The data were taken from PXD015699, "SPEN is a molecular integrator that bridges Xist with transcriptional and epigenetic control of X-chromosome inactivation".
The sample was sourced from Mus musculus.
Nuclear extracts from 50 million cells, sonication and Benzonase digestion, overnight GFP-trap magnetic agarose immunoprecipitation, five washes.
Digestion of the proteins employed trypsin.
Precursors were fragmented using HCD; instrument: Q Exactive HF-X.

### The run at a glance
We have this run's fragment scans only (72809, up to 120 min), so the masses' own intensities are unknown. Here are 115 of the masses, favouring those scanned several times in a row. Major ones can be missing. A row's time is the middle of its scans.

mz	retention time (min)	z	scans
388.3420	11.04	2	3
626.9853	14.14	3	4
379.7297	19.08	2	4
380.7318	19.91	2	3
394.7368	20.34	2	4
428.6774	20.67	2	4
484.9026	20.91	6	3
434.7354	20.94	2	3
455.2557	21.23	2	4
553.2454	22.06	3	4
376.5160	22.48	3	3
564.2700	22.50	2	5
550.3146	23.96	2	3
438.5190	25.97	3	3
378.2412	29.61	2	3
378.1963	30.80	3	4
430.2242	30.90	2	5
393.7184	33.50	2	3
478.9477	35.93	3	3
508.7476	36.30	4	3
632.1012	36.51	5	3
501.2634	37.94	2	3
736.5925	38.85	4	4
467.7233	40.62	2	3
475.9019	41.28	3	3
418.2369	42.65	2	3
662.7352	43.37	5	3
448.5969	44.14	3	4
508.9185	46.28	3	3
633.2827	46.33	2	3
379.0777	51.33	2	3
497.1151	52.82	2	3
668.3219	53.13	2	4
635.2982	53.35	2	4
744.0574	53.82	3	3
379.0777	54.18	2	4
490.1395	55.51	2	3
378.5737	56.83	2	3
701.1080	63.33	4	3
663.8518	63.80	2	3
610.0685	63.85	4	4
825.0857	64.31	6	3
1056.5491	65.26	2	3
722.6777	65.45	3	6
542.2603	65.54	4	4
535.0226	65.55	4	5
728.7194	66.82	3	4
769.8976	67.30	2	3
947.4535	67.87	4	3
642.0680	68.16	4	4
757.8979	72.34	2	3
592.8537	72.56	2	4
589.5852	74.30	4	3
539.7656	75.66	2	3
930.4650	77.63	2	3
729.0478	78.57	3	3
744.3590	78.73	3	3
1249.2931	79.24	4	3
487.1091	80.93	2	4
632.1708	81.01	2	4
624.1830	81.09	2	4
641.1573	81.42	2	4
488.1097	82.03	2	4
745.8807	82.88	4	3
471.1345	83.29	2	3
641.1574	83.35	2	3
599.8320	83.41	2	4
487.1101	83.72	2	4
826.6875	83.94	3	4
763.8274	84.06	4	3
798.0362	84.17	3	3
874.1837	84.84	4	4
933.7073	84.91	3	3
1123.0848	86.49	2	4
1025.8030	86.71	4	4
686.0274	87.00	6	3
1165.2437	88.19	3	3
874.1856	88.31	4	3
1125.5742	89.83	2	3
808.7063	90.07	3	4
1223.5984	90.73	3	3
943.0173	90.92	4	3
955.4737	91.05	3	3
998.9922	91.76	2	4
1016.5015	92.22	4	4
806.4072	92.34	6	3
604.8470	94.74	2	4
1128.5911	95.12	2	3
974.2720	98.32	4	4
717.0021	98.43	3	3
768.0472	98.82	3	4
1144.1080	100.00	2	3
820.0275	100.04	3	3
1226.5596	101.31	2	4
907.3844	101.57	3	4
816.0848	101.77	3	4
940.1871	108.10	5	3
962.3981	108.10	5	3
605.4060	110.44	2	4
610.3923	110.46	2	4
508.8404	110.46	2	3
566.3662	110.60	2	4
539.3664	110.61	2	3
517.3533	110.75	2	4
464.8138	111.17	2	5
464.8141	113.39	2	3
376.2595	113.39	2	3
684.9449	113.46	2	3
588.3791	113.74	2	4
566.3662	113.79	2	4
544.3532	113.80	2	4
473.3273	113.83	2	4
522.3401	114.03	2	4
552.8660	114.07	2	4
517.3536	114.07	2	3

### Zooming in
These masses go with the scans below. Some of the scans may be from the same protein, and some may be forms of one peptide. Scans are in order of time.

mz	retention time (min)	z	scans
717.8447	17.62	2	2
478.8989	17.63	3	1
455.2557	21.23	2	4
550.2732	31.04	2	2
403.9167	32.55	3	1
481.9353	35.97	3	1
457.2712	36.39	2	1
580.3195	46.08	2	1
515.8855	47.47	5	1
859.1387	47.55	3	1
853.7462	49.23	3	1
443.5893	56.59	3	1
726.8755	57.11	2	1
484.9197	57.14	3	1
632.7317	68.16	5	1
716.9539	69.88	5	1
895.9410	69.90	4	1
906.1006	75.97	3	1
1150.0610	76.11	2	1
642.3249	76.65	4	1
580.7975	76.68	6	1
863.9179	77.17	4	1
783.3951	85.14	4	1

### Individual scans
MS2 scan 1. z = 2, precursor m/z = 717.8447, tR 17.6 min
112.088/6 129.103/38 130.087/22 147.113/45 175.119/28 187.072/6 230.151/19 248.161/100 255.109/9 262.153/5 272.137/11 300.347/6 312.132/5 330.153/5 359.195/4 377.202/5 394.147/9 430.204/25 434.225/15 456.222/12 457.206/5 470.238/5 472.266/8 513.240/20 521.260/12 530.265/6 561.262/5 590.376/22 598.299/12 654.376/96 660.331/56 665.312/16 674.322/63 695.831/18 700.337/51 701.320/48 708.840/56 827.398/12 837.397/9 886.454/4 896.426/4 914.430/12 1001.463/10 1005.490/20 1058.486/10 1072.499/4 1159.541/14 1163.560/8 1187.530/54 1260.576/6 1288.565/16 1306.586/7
ID: DRGTPATAGSSGETK (0.99)
From: Replication factor C subunit 4 (Rfc4, Q99J62)
Annotation: 147.113 = y1+, 248.161 = y2+, 377.202 = y3+, 434.225 = y4+, 521.260 = y5+, 665.312 = y7+, 837.397 = y9+, 1005.490 = y11+, 1163.560 = y13+, 660.331 = y14++, 272.137 = b2+, 430.204 = b4+, 598.299 = b6+, 827.398 = b9+, 914.430 = b10+, 1001.463 = b11+, 1058.486 = b12+, 1187.530 = b13+, 1288.565 = b14+, 129.103 = y1-H2O+, 130.087 = y1-NH3+, 230.151 = y2-H2O+, 359.195 = y3-H2O+, 255.109 = b2-NH3+, 312.132 = b3-NH3+, 896.426 = b10-H2O+, 1159.541 = a13+, 1260.576 = a14+, 708.840 = parent-H2O++, 187.072 = int GE, 112.088 = imm. R-NH3

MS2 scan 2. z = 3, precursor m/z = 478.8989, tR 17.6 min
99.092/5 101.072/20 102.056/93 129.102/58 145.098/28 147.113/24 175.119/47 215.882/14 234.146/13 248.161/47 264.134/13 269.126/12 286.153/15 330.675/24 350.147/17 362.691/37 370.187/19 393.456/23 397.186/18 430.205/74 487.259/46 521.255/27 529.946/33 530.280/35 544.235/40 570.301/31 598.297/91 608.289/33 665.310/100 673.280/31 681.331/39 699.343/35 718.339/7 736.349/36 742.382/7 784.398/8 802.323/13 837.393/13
Same neutral mass as scan 1, in a different charge state and at about the same time. The peaks in common include scan 1's b4+, b6+, y1+, y2+, y5+, y7+ and y9+.
ID: DRGTPATAGSSGETK (0.99)
From: Replication factor C subunit 4 (Rfc4, Q99J62)
Annotation: 147.113 = y1+, 248.161 = y2+, 521.255 = y5+, 608.289 = y6+, 665.310 = y7+, 736.349 = y8+, 837.393 = y9+, 430.205 = b4+, 264.134 = b5++, 598.297 = b6+, 699.343 = b7+, 129.102 = y1-H2O+, 718.339 = y8-H2O+, 681.331 = b7-H2O+, 570.301 = a6+, 102.056 = imm. E

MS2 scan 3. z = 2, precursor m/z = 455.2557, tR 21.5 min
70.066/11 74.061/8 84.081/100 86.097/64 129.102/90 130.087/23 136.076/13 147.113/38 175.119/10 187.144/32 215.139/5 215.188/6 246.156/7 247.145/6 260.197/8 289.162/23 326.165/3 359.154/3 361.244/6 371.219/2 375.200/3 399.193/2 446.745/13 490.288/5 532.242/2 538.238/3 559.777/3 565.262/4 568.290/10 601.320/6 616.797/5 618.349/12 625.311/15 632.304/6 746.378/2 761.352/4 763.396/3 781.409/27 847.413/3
ID: KYQETLK (0.99)
From: Kinesin-like protein KIF22 (Kif22, Q3V300) (or a close relative)
Annotation: 147.113 = y1+, 260.197 = y2+, 361.244 = y3+, 490.288 = y4+, 618.349 = y5+, 781.409 = y6+, 763.396 = b6+, 129.102 = y1-H2O+, 130.087 = y1-NH3+, 601.320 = y5-NH3+, 532.242 = b4-NH3+, 632.304 = b5-H2O+, 746.378 = b6-NH3+, 446.745 = parent-NH3++, 359.154 = int QET, 74.061 = imm. T, 84.081 = imm. K-NH3, 86.097 = imm. L/I, 136.076 = imm. Y

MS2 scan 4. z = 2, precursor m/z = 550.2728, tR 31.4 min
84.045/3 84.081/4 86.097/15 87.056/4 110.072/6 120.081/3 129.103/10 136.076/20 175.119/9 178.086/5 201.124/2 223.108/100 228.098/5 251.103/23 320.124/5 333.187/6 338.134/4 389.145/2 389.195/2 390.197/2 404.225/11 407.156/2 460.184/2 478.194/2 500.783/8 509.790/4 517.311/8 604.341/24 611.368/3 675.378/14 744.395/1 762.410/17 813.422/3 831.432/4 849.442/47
ID: SYSSASLASAR (0.99)
From: UPF0688 protein C1orf174 homolog (Q80WR5)
Annotation: 175.119 = y1+, 333.187 = y3+, 404.225 = y4+, 517.311 = y5+, 604.341 = y6+, 675.378 = y7+, 762.410 = y8+, 849.442 = y9+, 251.103 = b2+, 338.134 = b3+, 744.395 = y8-H2O+, 831.432 = y9-H2O+, 320.124 = b3-H2O+, 407.156 = b4-H2O+, 478.194 = b5-H2O+, 223.108 = a2+, 201.124 = int SL, 86.097 = imm. L/I, 136.076 = imm. Y

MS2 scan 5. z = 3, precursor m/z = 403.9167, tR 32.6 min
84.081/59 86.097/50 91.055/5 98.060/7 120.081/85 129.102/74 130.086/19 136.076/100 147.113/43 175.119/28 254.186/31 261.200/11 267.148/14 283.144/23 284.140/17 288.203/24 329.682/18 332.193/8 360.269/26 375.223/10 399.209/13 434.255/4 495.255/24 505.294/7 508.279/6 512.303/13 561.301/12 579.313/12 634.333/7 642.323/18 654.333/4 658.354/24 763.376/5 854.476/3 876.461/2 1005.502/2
ID: KVKPVPWVEK (0.99)
From: Replication factor C subunit 4 (Rfc4, Q99J62)
Annotation: 147.113 = y1+, 375.223 = y3+, 561.301 = y4+, 658.354 = y5+, 329.682 = y5++, 854.476 = y7+, 129.102 = y1-H2O+, 130.086 = y1-NH3+, 84.081 = imm. K-NH3
Another precursor seems to contribute: SDTSSKEIEEAMKR/4 at m/z 403.45, with 175.119 = y1+, 434.255 = y3+, 505.294 = y4+, 634.333 = y5+, 763.376 = y6+, 876.461 = y7+, 1005.502 = y8+

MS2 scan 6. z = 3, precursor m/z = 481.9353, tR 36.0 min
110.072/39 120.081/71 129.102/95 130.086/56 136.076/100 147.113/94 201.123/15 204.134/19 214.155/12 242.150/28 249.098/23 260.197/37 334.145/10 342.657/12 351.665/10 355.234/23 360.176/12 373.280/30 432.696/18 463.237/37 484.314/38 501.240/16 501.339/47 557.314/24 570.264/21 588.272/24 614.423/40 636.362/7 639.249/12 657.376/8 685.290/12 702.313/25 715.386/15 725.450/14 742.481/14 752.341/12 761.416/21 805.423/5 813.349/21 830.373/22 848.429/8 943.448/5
ID: QRESSNQIQLLK (0.99)
From: Kinesin-like protein KIF22 (Kif22, Q3V300)
Annotation: 147.113 = y1+, 260.197 = y2+, 373.280 = y3+, 501.339 = y4+, 614.423 = y5+, 742.481 = y6+, 501.240 = b4+, 588.272 = b5+, 702.313 = b6+, 351.665 = b6++, 830.373 = b7+, 129.102 = y1-H2O+, 130.086 = y1-NH3+, 484.314 = y4-NH3+, 725.450 = y6-NH3+, 570.264 = b5-H2O+, 685.290 = b6-NH3+, 342.657 = b6-H2O++, 813.349 = b7-NH3+, 214.155 = int QI-CO, 242.150 = int QI, 355.234 = int IQL

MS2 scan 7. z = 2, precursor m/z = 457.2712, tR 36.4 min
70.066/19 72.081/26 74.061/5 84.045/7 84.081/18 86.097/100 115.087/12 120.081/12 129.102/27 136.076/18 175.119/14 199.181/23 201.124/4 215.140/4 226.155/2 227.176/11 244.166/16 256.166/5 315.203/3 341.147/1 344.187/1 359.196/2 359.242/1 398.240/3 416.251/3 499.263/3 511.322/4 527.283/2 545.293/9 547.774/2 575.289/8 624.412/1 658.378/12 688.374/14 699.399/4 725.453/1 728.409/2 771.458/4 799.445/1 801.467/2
ID: TSTILAAAR(+10.01) (0.65)
From: Replication factor C subunit 4 (Rfc4, Q99J62), if the peptide is right
Annotation: 256.166 = y2+, 398.240 = y4+, 511.322 = y5+, 624.412 = y6+, 725.453 = y7+, 658.378 = b7+, 74.061 = a1+, 86.097 = imm. L/I

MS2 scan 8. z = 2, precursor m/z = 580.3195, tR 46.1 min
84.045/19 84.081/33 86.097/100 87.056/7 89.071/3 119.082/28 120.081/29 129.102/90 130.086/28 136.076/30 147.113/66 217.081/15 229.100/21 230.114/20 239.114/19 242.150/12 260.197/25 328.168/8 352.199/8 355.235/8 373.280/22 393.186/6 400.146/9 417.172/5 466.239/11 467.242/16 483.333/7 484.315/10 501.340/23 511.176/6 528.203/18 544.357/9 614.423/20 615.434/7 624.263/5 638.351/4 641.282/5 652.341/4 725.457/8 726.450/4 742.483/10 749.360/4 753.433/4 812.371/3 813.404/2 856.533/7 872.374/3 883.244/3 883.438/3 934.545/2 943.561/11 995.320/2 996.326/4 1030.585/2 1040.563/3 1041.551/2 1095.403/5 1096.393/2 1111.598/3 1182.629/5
Relative to scan 6, this peptide measures about 284.16 Da lighter. The peaks in common include scan 6's y1+, y2+, y3+, y4+, y5+ and y6+. Shifted by that mass: scan 6's b4+ to 217.081 (b2+ here).
ID: ESSNQIQLLK (0.99)
From: Kinesin-like protein KIF22 (Kif22, Q3V300)
Annotation: 147.113 = y1+, 260.197 = y2+, 373.280 = y3+, 501.340 = y4+, 614.423 = y5+, 742.483 = y6+, 856.533 = y7+, 943.561 = y8+, 1030.585 = y9+, 217.081 = b2+, 129.102 = y1-H2O+, 130.086 = y1-NH3+, 484.315 = y4-NH3+, 725.457 = y6-NH3+, 400.146 = b4-H2O+, 528.203 = b5-H2O+, 641.282 = b6-H2O+, 242.150 = int QI, 355.235 = int IQL, 417.172 = int SSNQ, 84.045 = imm. E-H2O, 84.081 = imm. K-NH3, 86.097 = imm. L/I, 87.056 = imm. N

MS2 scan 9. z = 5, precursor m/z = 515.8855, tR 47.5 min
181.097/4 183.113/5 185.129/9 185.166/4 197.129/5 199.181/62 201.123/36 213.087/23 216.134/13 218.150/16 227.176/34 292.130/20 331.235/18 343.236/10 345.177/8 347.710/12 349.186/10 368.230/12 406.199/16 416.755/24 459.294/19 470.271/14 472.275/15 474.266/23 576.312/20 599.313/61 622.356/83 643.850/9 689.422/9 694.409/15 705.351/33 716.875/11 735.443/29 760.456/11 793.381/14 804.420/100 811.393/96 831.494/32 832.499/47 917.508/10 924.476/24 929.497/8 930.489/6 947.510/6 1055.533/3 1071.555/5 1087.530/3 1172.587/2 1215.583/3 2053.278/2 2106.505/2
ID: SKEVINRPFTNESLQPHALAPVK (0.90)
From: Kinesin-like protein KIF22 (Kif22, Q3V300)
Annotation: 343.236 = y3+, 735.443 = y7+, 368.230 = y7++, 832.499 = y8+, 416.755 = y8++, 216.134 = b2+, 345.177 = b3+, 643.850 = b11++, 472.275 = y9-NH3++
Another precursor seems to contribute: LAREEPDIYQIAK/3 at m/z 515.95, with 185.129 = b2+, 218.150 = y2+, 331.235 = y3+, 459.294 = y4+, 470.271 = b4+, 599.313 = b5+, 622.356 = y5+, 811.393 = b7+, 924.476 = b8+

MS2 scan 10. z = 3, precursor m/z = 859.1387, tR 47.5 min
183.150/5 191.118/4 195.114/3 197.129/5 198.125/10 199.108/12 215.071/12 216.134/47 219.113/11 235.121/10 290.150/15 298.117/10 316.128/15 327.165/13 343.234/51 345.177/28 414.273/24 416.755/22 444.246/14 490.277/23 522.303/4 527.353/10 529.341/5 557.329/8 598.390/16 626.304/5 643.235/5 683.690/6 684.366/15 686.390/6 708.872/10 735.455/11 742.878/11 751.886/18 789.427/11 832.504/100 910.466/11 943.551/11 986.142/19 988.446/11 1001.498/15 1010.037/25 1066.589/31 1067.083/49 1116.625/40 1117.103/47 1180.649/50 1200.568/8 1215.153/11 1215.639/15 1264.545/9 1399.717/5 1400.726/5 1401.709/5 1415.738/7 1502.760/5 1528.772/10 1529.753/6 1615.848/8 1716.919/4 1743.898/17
Same neutral mass as scan 9, at another charge and at about the same time. The peaks in common include that scan's b2+, b3+, y3+, y7+, y8+ and y8++.
ID: SKEVINRPFTNESLQPHALAPVK (0.99)
From: Kinesin-like protein KIF22 (Kif22, Q3V300)
Annotation: 343.234 = y3+, 414.273 = y4+, 527.353 = y5+, 598.390 = y6+, 735.455 = y7+, 832.504 = y8+, 416.755 = y8++, 1010.037 = y18++, 1066.589 = y19++, 1180.649 = y21++, 216.134 = b2+, 345.177 = b3+, 444.246 = b4+, 557.329 = b5+, 1415.738 = b12+, 1502.760 = b13+, 751.886 = b13++, 1615.848 = b14+, 1743.898 = b15+, 1117.103 = b20++, 1215.153 = b22++, 943.551 = y9-NH3+, 198.125 = b2-H2O+, 199.108 = b2-NH3+, 327.165 = b3-H2O+, 742.878 = b13-H2O++, 197.129 = int PV, 235.121 = int PH, 490.277 = int PHALA, 1067.083 = y19++ iso1

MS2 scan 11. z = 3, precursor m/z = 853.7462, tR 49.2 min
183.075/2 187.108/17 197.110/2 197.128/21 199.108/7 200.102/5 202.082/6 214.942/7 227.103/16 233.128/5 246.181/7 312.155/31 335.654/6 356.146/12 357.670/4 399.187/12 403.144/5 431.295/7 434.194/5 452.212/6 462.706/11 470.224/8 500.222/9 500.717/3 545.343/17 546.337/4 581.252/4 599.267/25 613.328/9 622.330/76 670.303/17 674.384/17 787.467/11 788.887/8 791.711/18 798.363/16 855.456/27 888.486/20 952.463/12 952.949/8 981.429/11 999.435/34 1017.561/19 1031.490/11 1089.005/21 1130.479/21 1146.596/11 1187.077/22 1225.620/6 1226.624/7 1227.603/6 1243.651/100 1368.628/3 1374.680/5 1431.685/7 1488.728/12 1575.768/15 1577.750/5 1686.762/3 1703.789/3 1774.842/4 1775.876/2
ID: SVPVDSAEAQSGGMPEETLENGKVK (0.99)
From: ATP-dependent RNA helicase DDX18 (Ddx18, Q8K363)
Annotation: 246.181 = y2+, 431.295 = y4+, 545.343 = y5+, 674.384 = y6+, 787.467 = y7+, 1017.561 = y9+, 1146.596 = y10+, 1243.651 = y11+, 622.330 = y11++, 1374.680 = y12+, 1488.728 = y14+, 1575.768 = y15+, 1774.842 = y17+, 952.463 = y18++, 1031.490 = y20++, 1089.005 = y21++, 1187.077 = y23++, 791.711 = y23+++, 187.108 = b2+, 1226.624 = y11-NH3+, 613.328 = y11-H2O++, 1227.603 = y24-H2O++, 197.128 = int VP, 199.108 = int PE-CO, 200.102 = int AQ, 202.082 = int SGG, 227.103 = int PE, 312.155 = int PVD, 356.146 = int PEE, 399.187 = int PVDS, 403.144 = int DSAE, 470.224 = int PVDSA, 599.267 = int PVDSAE

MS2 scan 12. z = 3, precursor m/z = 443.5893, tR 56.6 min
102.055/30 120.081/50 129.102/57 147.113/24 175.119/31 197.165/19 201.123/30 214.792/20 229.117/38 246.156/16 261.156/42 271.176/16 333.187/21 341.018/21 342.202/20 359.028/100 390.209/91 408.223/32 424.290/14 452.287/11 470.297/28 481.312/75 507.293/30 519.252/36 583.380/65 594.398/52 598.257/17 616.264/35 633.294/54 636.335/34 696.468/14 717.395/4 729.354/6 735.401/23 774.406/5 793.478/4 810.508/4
ID: KLLDLLNEGSAR (0.99)
From: Kinesin-like protein KIF22 (Kif22, Q3V300)
Annotation: 175.119 = y1+, 246.156 = y2+, 333.187 = y3+, 390.209 = y4+, 519.252 = y5+, 633.294 = y6+, 470.297 = b4+, 583.380 = b5+, 696.468 = b6+, 810.508 = b7+, 616.264 = y6-NH3+, 729.354 = y7-NH3+, 452.287 = b4-H2O+, 793.478 = b7-NH3+, 342.202 = int LLD, 102.055 = imm. E
Another precursor seems to contribute: KAAPLIVEVFNK/3 at m/z 443.60, with 147.113 = y1+, 261.156 = y2+, 271.176 = b3+, 408.223 = y3+, 481.312 = b5+, 507.293 = y4+, 594.398 = b6+, 636.335 = y5+, 735.401 = y6+

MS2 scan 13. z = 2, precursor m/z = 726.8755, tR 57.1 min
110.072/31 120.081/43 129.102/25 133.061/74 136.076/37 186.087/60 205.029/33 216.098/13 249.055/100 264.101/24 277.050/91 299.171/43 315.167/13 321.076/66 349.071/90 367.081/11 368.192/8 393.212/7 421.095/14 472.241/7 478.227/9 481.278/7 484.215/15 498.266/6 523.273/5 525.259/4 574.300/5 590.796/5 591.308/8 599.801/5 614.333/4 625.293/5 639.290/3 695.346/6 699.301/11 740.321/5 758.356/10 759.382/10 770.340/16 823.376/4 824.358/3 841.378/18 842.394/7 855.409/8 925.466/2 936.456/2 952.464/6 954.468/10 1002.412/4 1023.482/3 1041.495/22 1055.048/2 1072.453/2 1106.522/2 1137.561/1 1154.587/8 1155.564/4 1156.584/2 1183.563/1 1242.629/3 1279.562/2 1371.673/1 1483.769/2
ID: ANLLSLAASQHSGPS (0.98)
From: Kinesin-like protein KIF22 (Kif22, Q3V300)
Annotation: 484.215 = y5+, 699.301 = y7+, 770.340 = y8+, 841.378 = y9+, 954.468 = y10+, 1041.495 = y11+, 1154.587 = y12+, 186.087 = b2+, 299.171 = b3+, 823.376 = y9-H2O+, 824.358 = y9-NH3+, 936.456 = y10-H2O+, 1023.482 = y11-H2O+, 1137.561 = y12-NH3+, 481.278 = b5-H2O+, 110.072 = imm. H

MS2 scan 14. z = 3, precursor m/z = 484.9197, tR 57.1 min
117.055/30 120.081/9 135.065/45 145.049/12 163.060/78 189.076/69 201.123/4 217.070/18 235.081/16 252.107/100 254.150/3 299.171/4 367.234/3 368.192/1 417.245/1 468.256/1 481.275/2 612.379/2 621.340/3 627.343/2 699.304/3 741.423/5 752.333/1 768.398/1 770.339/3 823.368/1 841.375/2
The same neutral mass as scan 13, at another charge and at about the same time. Shared peaks include that scan's b3+, y7+, y8+ and y9+.
ID: ANLLSLAASQHSGPS (0.90)
From: Kinesin-like protein KIF22 (Kif22, Q3V300)
Annotation: 699.304 = y7+, 770.339 = y8+, 841.375 = y9+, 299.171 = b3+, 612.379 = b6+, 752.333 = y8-H2O+, 823.368 = y9-H2O+, 481.275 = b5-H2O+

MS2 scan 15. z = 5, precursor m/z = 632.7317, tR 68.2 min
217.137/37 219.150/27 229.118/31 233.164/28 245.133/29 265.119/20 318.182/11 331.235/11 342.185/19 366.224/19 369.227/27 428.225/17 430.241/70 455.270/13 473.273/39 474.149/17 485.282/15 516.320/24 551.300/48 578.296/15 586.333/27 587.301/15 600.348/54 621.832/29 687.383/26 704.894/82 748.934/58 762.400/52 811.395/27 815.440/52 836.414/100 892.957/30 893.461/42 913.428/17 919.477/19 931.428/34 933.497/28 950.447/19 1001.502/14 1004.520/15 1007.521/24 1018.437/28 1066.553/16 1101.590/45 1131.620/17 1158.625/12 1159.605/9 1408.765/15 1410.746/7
ID: IDENDVSKPLQIFHDPPLPASDSKLVER (0.90)
From: Mediator of RNA polymerase II transcription subunit 14 (Med14, A2ABV5)
Annotation: 516.320 = y4+, 366.224 = y6++, 933.497 = y8+, 1004.520 = y9+, 1101.590 = y10+, 551.300 = y10++, 1408.765 = y13+, 704.894 = y13++, 762.400 = y14++, 229.118 = b2+, 474.149 = int DEND

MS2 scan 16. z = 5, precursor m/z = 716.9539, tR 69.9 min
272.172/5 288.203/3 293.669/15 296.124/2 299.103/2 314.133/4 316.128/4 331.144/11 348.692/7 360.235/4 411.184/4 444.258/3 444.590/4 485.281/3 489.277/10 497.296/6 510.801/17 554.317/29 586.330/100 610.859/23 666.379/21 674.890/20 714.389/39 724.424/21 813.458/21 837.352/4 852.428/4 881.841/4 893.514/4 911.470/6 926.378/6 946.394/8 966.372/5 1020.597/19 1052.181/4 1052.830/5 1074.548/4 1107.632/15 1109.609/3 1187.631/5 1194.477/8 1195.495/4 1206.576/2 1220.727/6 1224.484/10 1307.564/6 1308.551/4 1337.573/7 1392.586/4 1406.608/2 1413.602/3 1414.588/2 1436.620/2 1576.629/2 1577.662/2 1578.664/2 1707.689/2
ID: LEPSPESEAVEKDEDYWEVQISPELLAHGRK (0.90)
From: Kinesin-like protein KIF22 (Kif22, Q3V300)
Annotation: 360.235 = y3+, 497.296 = y4+, 1020.597 = y9+, 510.801 = y9++, 1107.632 = y10+, 554.317 = y10++, 610.859 = y11++, 674.890 = y12++, 724.424 = y13++, 1052.181 = y27+++, 666.379 = y12-NH3++, 296.124 = int EPS-H2O, 314.133 = int EPS

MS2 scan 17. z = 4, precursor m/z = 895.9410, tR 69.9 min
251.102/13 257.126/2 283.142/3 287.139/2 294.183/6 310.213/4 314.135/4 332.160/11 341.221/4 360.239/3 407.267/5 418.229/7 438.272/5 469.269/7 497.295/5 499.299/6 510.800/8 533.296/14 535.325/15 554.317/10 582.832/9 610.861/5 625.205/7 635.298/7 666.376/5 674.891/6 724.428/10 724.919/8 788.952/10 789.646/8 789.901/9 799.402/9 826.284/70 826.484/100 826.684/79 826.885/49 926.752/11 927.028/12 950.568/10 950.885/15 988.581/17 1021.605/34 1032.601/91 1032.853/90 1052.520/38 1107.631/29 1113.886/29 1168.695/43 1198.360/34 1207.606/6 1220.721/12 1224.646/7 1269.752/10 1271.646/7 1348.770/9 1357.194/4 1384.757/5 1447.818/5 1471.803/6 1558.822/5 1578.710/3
The same neutral mass as scan 16, at another charge and at about the same time. Recurring here: that scan's y3+, y4+, y9++, y10+, y10++, y11++, y12++ and y13++.
ID: LEPSPESEAVEKDEDYWEVQISPELLAHGRK (0.90)
From: Kinesin-like protein KIF22 (Kif22, Q3V300)
Annotation: 360.239 = y3+, 497.295 = y4+, 510.800 = y9++, 1107.631 = y10+, 554.317 = y10++, 1220.721 = y11+, 610.861 = y11++, 1348.770 = y12+, 674.891 = y12++, 1447.818 = y13+, 724.428 = y13++, 788.952 = y14++, 1271.646 = y21++, 666.376 = y12-NH3++, 635.298 = b6-H2O+

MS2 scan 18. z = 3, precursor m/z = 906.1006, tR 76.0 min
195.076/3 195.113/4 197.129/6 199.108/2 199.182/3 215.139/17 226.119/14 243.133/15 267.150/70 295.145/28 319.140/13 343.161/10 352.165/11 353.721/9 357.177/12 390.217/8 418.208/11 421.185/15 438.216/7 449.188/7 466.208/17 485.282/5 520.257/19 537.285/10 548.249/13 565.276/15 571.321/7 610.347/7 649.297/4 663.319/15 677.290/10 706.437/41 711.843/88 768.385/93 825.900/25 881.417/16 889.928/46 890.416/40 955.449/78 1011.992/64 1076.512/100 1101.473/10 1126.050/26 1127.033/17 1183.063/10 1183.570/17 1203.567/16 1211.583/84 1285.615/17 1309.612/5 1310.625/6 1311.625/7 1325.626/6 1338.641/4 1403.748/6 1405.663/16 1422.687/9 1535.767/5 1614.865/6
ID: FFGNVELMQDLPPASSSYPSMSRR (0.90)
From: UPF0688 protein C1orf174 homolog (Q80WR5)
Annotation: 1325.626 = y12+, 663.319 = y12++, 1422.687 = y13+, 711.843 = y13++, 1535.767 = y14+, 768.385 = y14++, 825.900 = y15++, 889.928 = y16++, 955.449 = y17++, 1011.992 = y18++, 1076.512 = y19++, 1126.050 = y20++, 1183.063 = y21++, 1211.583 = y22++, 295.145 = b2+, 352.165 = b3+, 466.208 = b4+, 565.276 = b5+, 1405.663 = y13-NH3+, 881.417 = y16-NH3++, 548.249 = b5-NH3+, 677.290 = b6-NH3+, 267.150 = a2+, 438.216 = a4+, 537.285 = a5+, 195.113 = int PP, 215.139 = int EL-CO, 243.133 = int EL, 319.140 = int FGN, 343.161 = int NVE, 357.177 = int QDL, 418.208 = int FGNV, 1183.570 = y21++ iso1

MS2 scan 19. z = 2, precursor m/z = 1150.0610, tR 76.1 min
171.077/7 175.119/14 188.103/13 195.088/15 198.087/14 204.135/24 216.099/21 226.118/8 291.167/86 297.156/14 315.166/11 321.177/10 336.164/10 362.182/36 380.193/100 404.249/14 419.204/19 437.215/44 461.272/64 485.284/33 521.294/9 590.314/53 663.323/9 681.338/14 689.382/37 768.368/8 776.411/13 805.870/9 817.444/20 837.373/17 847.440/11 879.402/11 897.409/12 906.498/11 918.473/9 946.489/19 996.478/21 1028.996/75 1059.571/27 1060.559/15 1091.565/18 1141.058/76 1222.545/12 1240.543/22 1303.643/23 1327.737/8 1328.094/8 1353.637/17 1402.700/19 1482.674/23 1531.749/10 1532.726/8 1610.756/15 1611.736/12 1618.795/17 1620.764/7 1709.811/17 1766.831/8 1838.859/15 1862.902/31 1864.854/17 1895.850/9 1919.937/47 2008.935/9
ID: ELHGPFSEVEDLEQVEGISGK (0.99)
From: Kinesin-like protein KIF22 (Kif22, Q3V300)
Annotation: 204.135 = y2+, 291.167 = y3+, 404.249 = y4+, 461.272 = y5+, 590.314 = y6+, 689.382 = y7+, 817.444 = y8+, 946.489 = y9+, 1059.571 = y10+, 1303.643 = y12+, 1402.700 = y13+, 1531.749 = y14+, 1618.795 = y15+, 1862.902 = y17+, 1919.937 = y18+, 1028.996 = y19++, 380.193 = b3+, 437.215 = b4+, 681.338 = b6+, 768.368 = b7+, 897.409 = b8+, 996.478 = b9+, 1240.543 = b11+, 1353.637 = b12+, 1482.674 = b13+, 1610.756 = b14+, 805.870 = b14++, 1709.811 = b15+, 1838.859 = b16+, 1895.850 = b17+, 2008.935 = b18+, 362.182 = b3-H2O+, 419.204 = b4-H2O+, 663.323 = b6-H2O+, 879.402 = b8-H2O+, 1222.545 = b11-H2O+, 1141.058 = parent-H2O++, 195.088 = int HG, 315.166 = int GISG

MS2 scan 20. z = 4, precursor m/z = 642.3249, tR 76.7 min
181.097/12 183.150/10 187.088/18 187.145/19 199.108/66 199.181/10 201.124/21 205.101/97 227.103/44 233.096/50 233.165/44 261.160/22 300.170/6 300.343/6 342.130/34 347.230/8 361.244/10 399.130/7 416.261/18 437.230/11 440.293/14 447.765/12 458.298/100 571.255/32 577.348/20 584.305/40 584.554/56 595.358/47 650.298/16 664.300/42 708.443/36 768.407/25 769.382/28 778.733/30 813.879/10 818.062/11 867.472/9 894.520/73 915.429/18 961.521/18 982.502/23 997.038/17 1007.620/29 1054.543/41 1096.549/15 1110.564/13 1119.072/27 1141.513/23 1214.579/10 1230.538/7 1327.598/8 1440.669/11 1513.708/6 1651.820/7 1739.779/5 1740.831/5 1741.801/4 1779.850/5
ID: MTPEDASEDRQLWIWLHPTLK (0.99)
From: Processing of 1, ribonuclease P/MRP family, (S. cerevisiae) (Pop1, Q8K205)
Annotation: 361.244 = y3+, 458.298 = y4+, 595.358 = y5+, 708.443 = y6+, 894.520 = y7+, 447.765 = y7++, 961.521 = y15++, 997.038 = y16++, 1054.543 = y17++, 1119.072 = y18++, 778.733 = y19+++, 584.305 = y19++++, 233.096 = b2+, 440.293 = y4-H2O+, 577.348 = y5-H2O+, 1110.564 = y18-NH3++, 205.101 = a2+, 181.097 = int TP-H2O, 199.108 = int TP, 227.103 = int PE, 300.170 = int LW, 342.130 = int PED, 437.230 = int WLH, 584.554 = y19++++ iso1

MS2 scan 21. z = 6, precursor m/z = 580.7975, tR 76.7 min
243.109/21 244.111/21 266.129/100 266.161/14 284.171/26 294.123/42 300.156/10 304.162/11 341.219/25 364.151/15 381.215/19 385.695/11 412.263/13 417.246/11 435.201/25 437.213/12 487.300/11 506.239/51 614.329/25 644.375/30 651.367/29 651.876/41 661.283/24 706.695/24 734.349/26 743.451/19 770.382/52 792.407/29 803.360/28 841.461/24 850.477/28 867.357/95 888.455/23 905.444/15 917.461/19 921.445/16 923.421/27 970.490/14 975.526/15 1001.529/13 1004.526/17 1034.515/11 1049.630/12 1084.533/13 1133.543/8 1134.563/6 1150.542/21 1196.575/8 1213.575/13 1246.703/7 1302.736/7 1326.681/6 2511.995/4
ID: NLIDEGHAATQLVNQLHDAIIENENLSDKHK (0.90)
From: Replication factor C subunit 4 (Rfc4, Q99J62)
Annotation: 284.171 = y2+, 412.263 = y3+, 614.329 = y5+, 841.461 = y7+, 970.490 = y8+, 1084.533 = y9+, 1213.575 = y10+, 1326.681 = y11+, 706.695 = y18+++, 341.219 = b3+, 921.445 = b9+, 1150.542 = b11+, 266.161 = y2-H2O+, 1196.575 = y10-NH3+, 1133.543 = b11-NH3+

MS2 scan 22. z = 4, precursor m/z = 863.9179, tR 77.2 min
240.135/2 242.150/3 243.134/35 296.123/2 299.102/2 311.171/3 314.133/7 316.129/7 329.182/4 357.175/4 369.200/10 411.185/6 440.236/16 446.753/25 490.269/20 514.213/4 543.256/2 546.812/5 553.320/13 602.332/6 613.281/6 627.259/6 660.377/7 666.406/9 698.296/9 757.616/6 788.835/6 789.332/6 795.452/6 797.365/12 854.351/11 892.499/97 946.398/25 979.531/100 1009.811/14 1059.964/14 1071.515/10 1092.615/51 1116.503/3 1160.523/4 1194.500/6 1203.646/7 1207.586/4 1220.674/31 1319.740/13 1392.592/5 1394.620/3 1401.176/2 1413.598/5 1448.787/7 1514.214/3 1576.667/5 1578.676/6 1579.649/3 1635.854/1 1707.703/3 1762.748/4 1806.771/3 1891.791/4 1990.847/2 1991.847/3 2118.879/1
Against scan 16, this peptide measures about 128.09 Da lighter. Shifted by that mass, divided by the ion's charge: scan 16's y4+ to 369.200 (y3+ here), y9+ to 892.499 (y8+ here), y9++ to 446.753 (y8++ here), y10+ to 979.531 (y9+ here), y10++ to 490.269 (y9++ here).
ID: LEPSPESEAVEKDEDYWEVQISPELLAHGR (0.90)
From: Kinesin-like protein KIF22 (Kif22, Q3V300)
Annotation: 369.200 = y3+, 440.236 = y4+, 553.320 = y5+, 666.406 = y6+, 795.452 = y7+, 892.499 = y8+, 446.753 = y8++, 979.531 = y9+, 490.269 = y9++, 1092.615 = y10+, 546.812 = y10++, 1220.674 = y11+, 1319.740 = y12+, 660.377 = y12++, 1448.787 = y13+, 1207.586 = y20++, 243.134 = b2+, 1203.646 = y11-NH3+, 602.332 = y11-NH3++, 1394.620 = b13-NH3+, 242.150 = int QI, 296.123 = int EPS-H2O, 311.171 = int QIS-H2O, 314.133 = int EPS, 316.129 = int WE, 329.182 = int QIS, 357.175 = int EVQ, 411.185 = int EPSP, 514.213 = int PESEA, 543.256 = int WEVQ, 613.281 = int PESEAV, 627.259 = int PSPESE

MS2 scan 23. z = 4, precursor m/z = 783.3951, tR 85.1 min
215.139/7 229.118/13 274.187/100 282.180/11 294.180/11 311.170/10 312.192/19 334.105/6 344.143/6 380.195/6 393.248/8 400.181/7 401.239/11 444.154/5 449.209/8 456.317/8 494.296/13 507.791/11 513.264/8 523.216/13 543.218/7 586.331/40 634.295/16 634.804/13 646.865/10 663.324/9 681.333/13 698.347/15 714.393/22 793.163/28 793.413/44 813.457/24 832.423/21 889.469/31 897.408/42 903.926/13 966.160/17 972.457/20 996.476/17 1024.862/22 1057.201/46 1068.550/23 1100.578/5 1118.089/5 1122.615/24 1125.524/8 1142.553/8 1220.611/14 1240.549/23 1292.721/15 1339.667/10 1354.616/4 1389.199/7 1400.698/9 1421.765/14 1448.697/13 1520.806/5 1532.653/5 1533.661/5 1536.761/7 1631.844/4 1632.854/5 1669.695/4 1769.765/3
Compared with scan 19, the neutral mass is about 831.44 Da heavier. The peaks in common include that scan's b3+, b6+, b8+, b9+ and b11+. Moved by the same mass: scan 19's y3+ to 1122.615 (y10+ here), y5+ to 1292.721 (y12+ here), y6+ to 1421.765 (y13+ here).
ID: ELHGPFSEVEDLEQVEGISGKQVESFLK (0.90)
From: Kinesin-like protein KIF22 (Kif22, Q3V300)
Annotation: 494.296 = y4+, 1122.615 = y10+, 1292.721 = y12+, 646.865 = y12++, 1421.765 = y13+, 889.469 = y16++, 380.195 = b3+, 681.333 = b6+, 897.408 = b8+, 449.209 = b8++, 996.476 = b9+, 1125.524 = b10+, 1240.549 = b11+, 663.324 = b6-H2O+, 215.139 = a2+, 344.143 = int VED

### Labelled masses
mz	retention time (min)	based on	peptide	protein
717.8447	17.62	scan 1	DRGTPATAGSSGETK	Rfc4
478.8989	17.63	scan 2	DRGTPATAGSSGETK	Rfc4
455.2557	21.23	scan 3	KYQETLK	Kif22 (or a close relative)
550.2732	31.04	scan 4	SYSSASLASAR	UPF0688 protein C1orf174 homolog (Q80WR5)
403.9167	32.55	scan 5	KVKPVPWVEK	Rfc4
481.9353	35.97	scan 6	QRESSNQIQLLK	Kif22
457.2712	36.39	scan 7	TSTILAAAR(+10.01) (uncertain)	Rfc4, if the peptide is right
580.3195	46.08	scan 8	ESSNQIQLLK	Kif22
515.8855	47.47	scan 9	SKEVINRPFTNESLQPHALAPVK	Kif22
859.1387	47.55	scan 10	SKEVINRPFTNESLQPHALAPVK	Kif22
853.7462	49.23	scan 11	SVPVDSAEAQSGGMPEETLENGKVK	Ddx18
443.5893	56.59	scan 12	KLLDLLNEGSAR	Kif22
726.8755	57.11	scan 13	ANLLSLAASQHSGPS	Kif22
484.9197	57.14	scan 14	ANLLSLAASQHSGPS	Kif22
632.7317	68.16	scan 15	IDENDVSKPLQIFHDPPLPASDSKLVER	Med14
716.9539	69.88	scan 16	LEPSPESEAVEKDEDYWEVQISPELLAHGRK	Kif22
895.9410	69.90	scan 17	LEPSPESEAVEKDEDYWEVQISPELLAHGRK	Kif22
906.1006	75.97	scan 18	FFGNVELMQDLPPASSSYPSMSRR	UPF0688 protein C1orf174 homolog (Q80WR5)
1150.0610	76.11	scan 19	ELHGPFSEVEDLEQVEGISGK	Kif22
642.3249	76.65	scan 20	MTPEDASEDRQLWIWLHPTLK	Pop1
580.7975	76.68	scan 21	NLIDEGHAATQLVNQLHDAIIENENLSDKHK	Rfc4
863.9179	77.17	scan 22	LEPSPESEAVEKDEDYWEVQISPELLAHGR	Kif22
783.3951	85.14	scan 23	ELHGPFSEVEDLEQVEGISGKQVESFLK	Kif22

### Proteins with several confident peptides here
- Scans 1, 2, 5 and 21: 3 peptides of Replication factor C subunit 4 (Rfc4, Q99J62). These scans cover residues 19-43 and 295-325 of its 364 residues. Scan 7 may belong here too.
- Scans 3, 6, 8, 9, 10, 12, 13, 14, 16, 17, 19, 22 and 23: 10 peptides of Kinesin-like protein KIF22 (Kif22, Q3V300). These scans cover residues 76-82, 360-382, 537-548, 555-597 and 618-660 of its 660 residues. 1 of the peptides could also come from a close relative.
- Scans 4 and 18: 2 peptides of UPF0688 protein C1orf174 homolog (Q80WR5). These scans cover residues 20-30 and 189-212 of its 230 residues.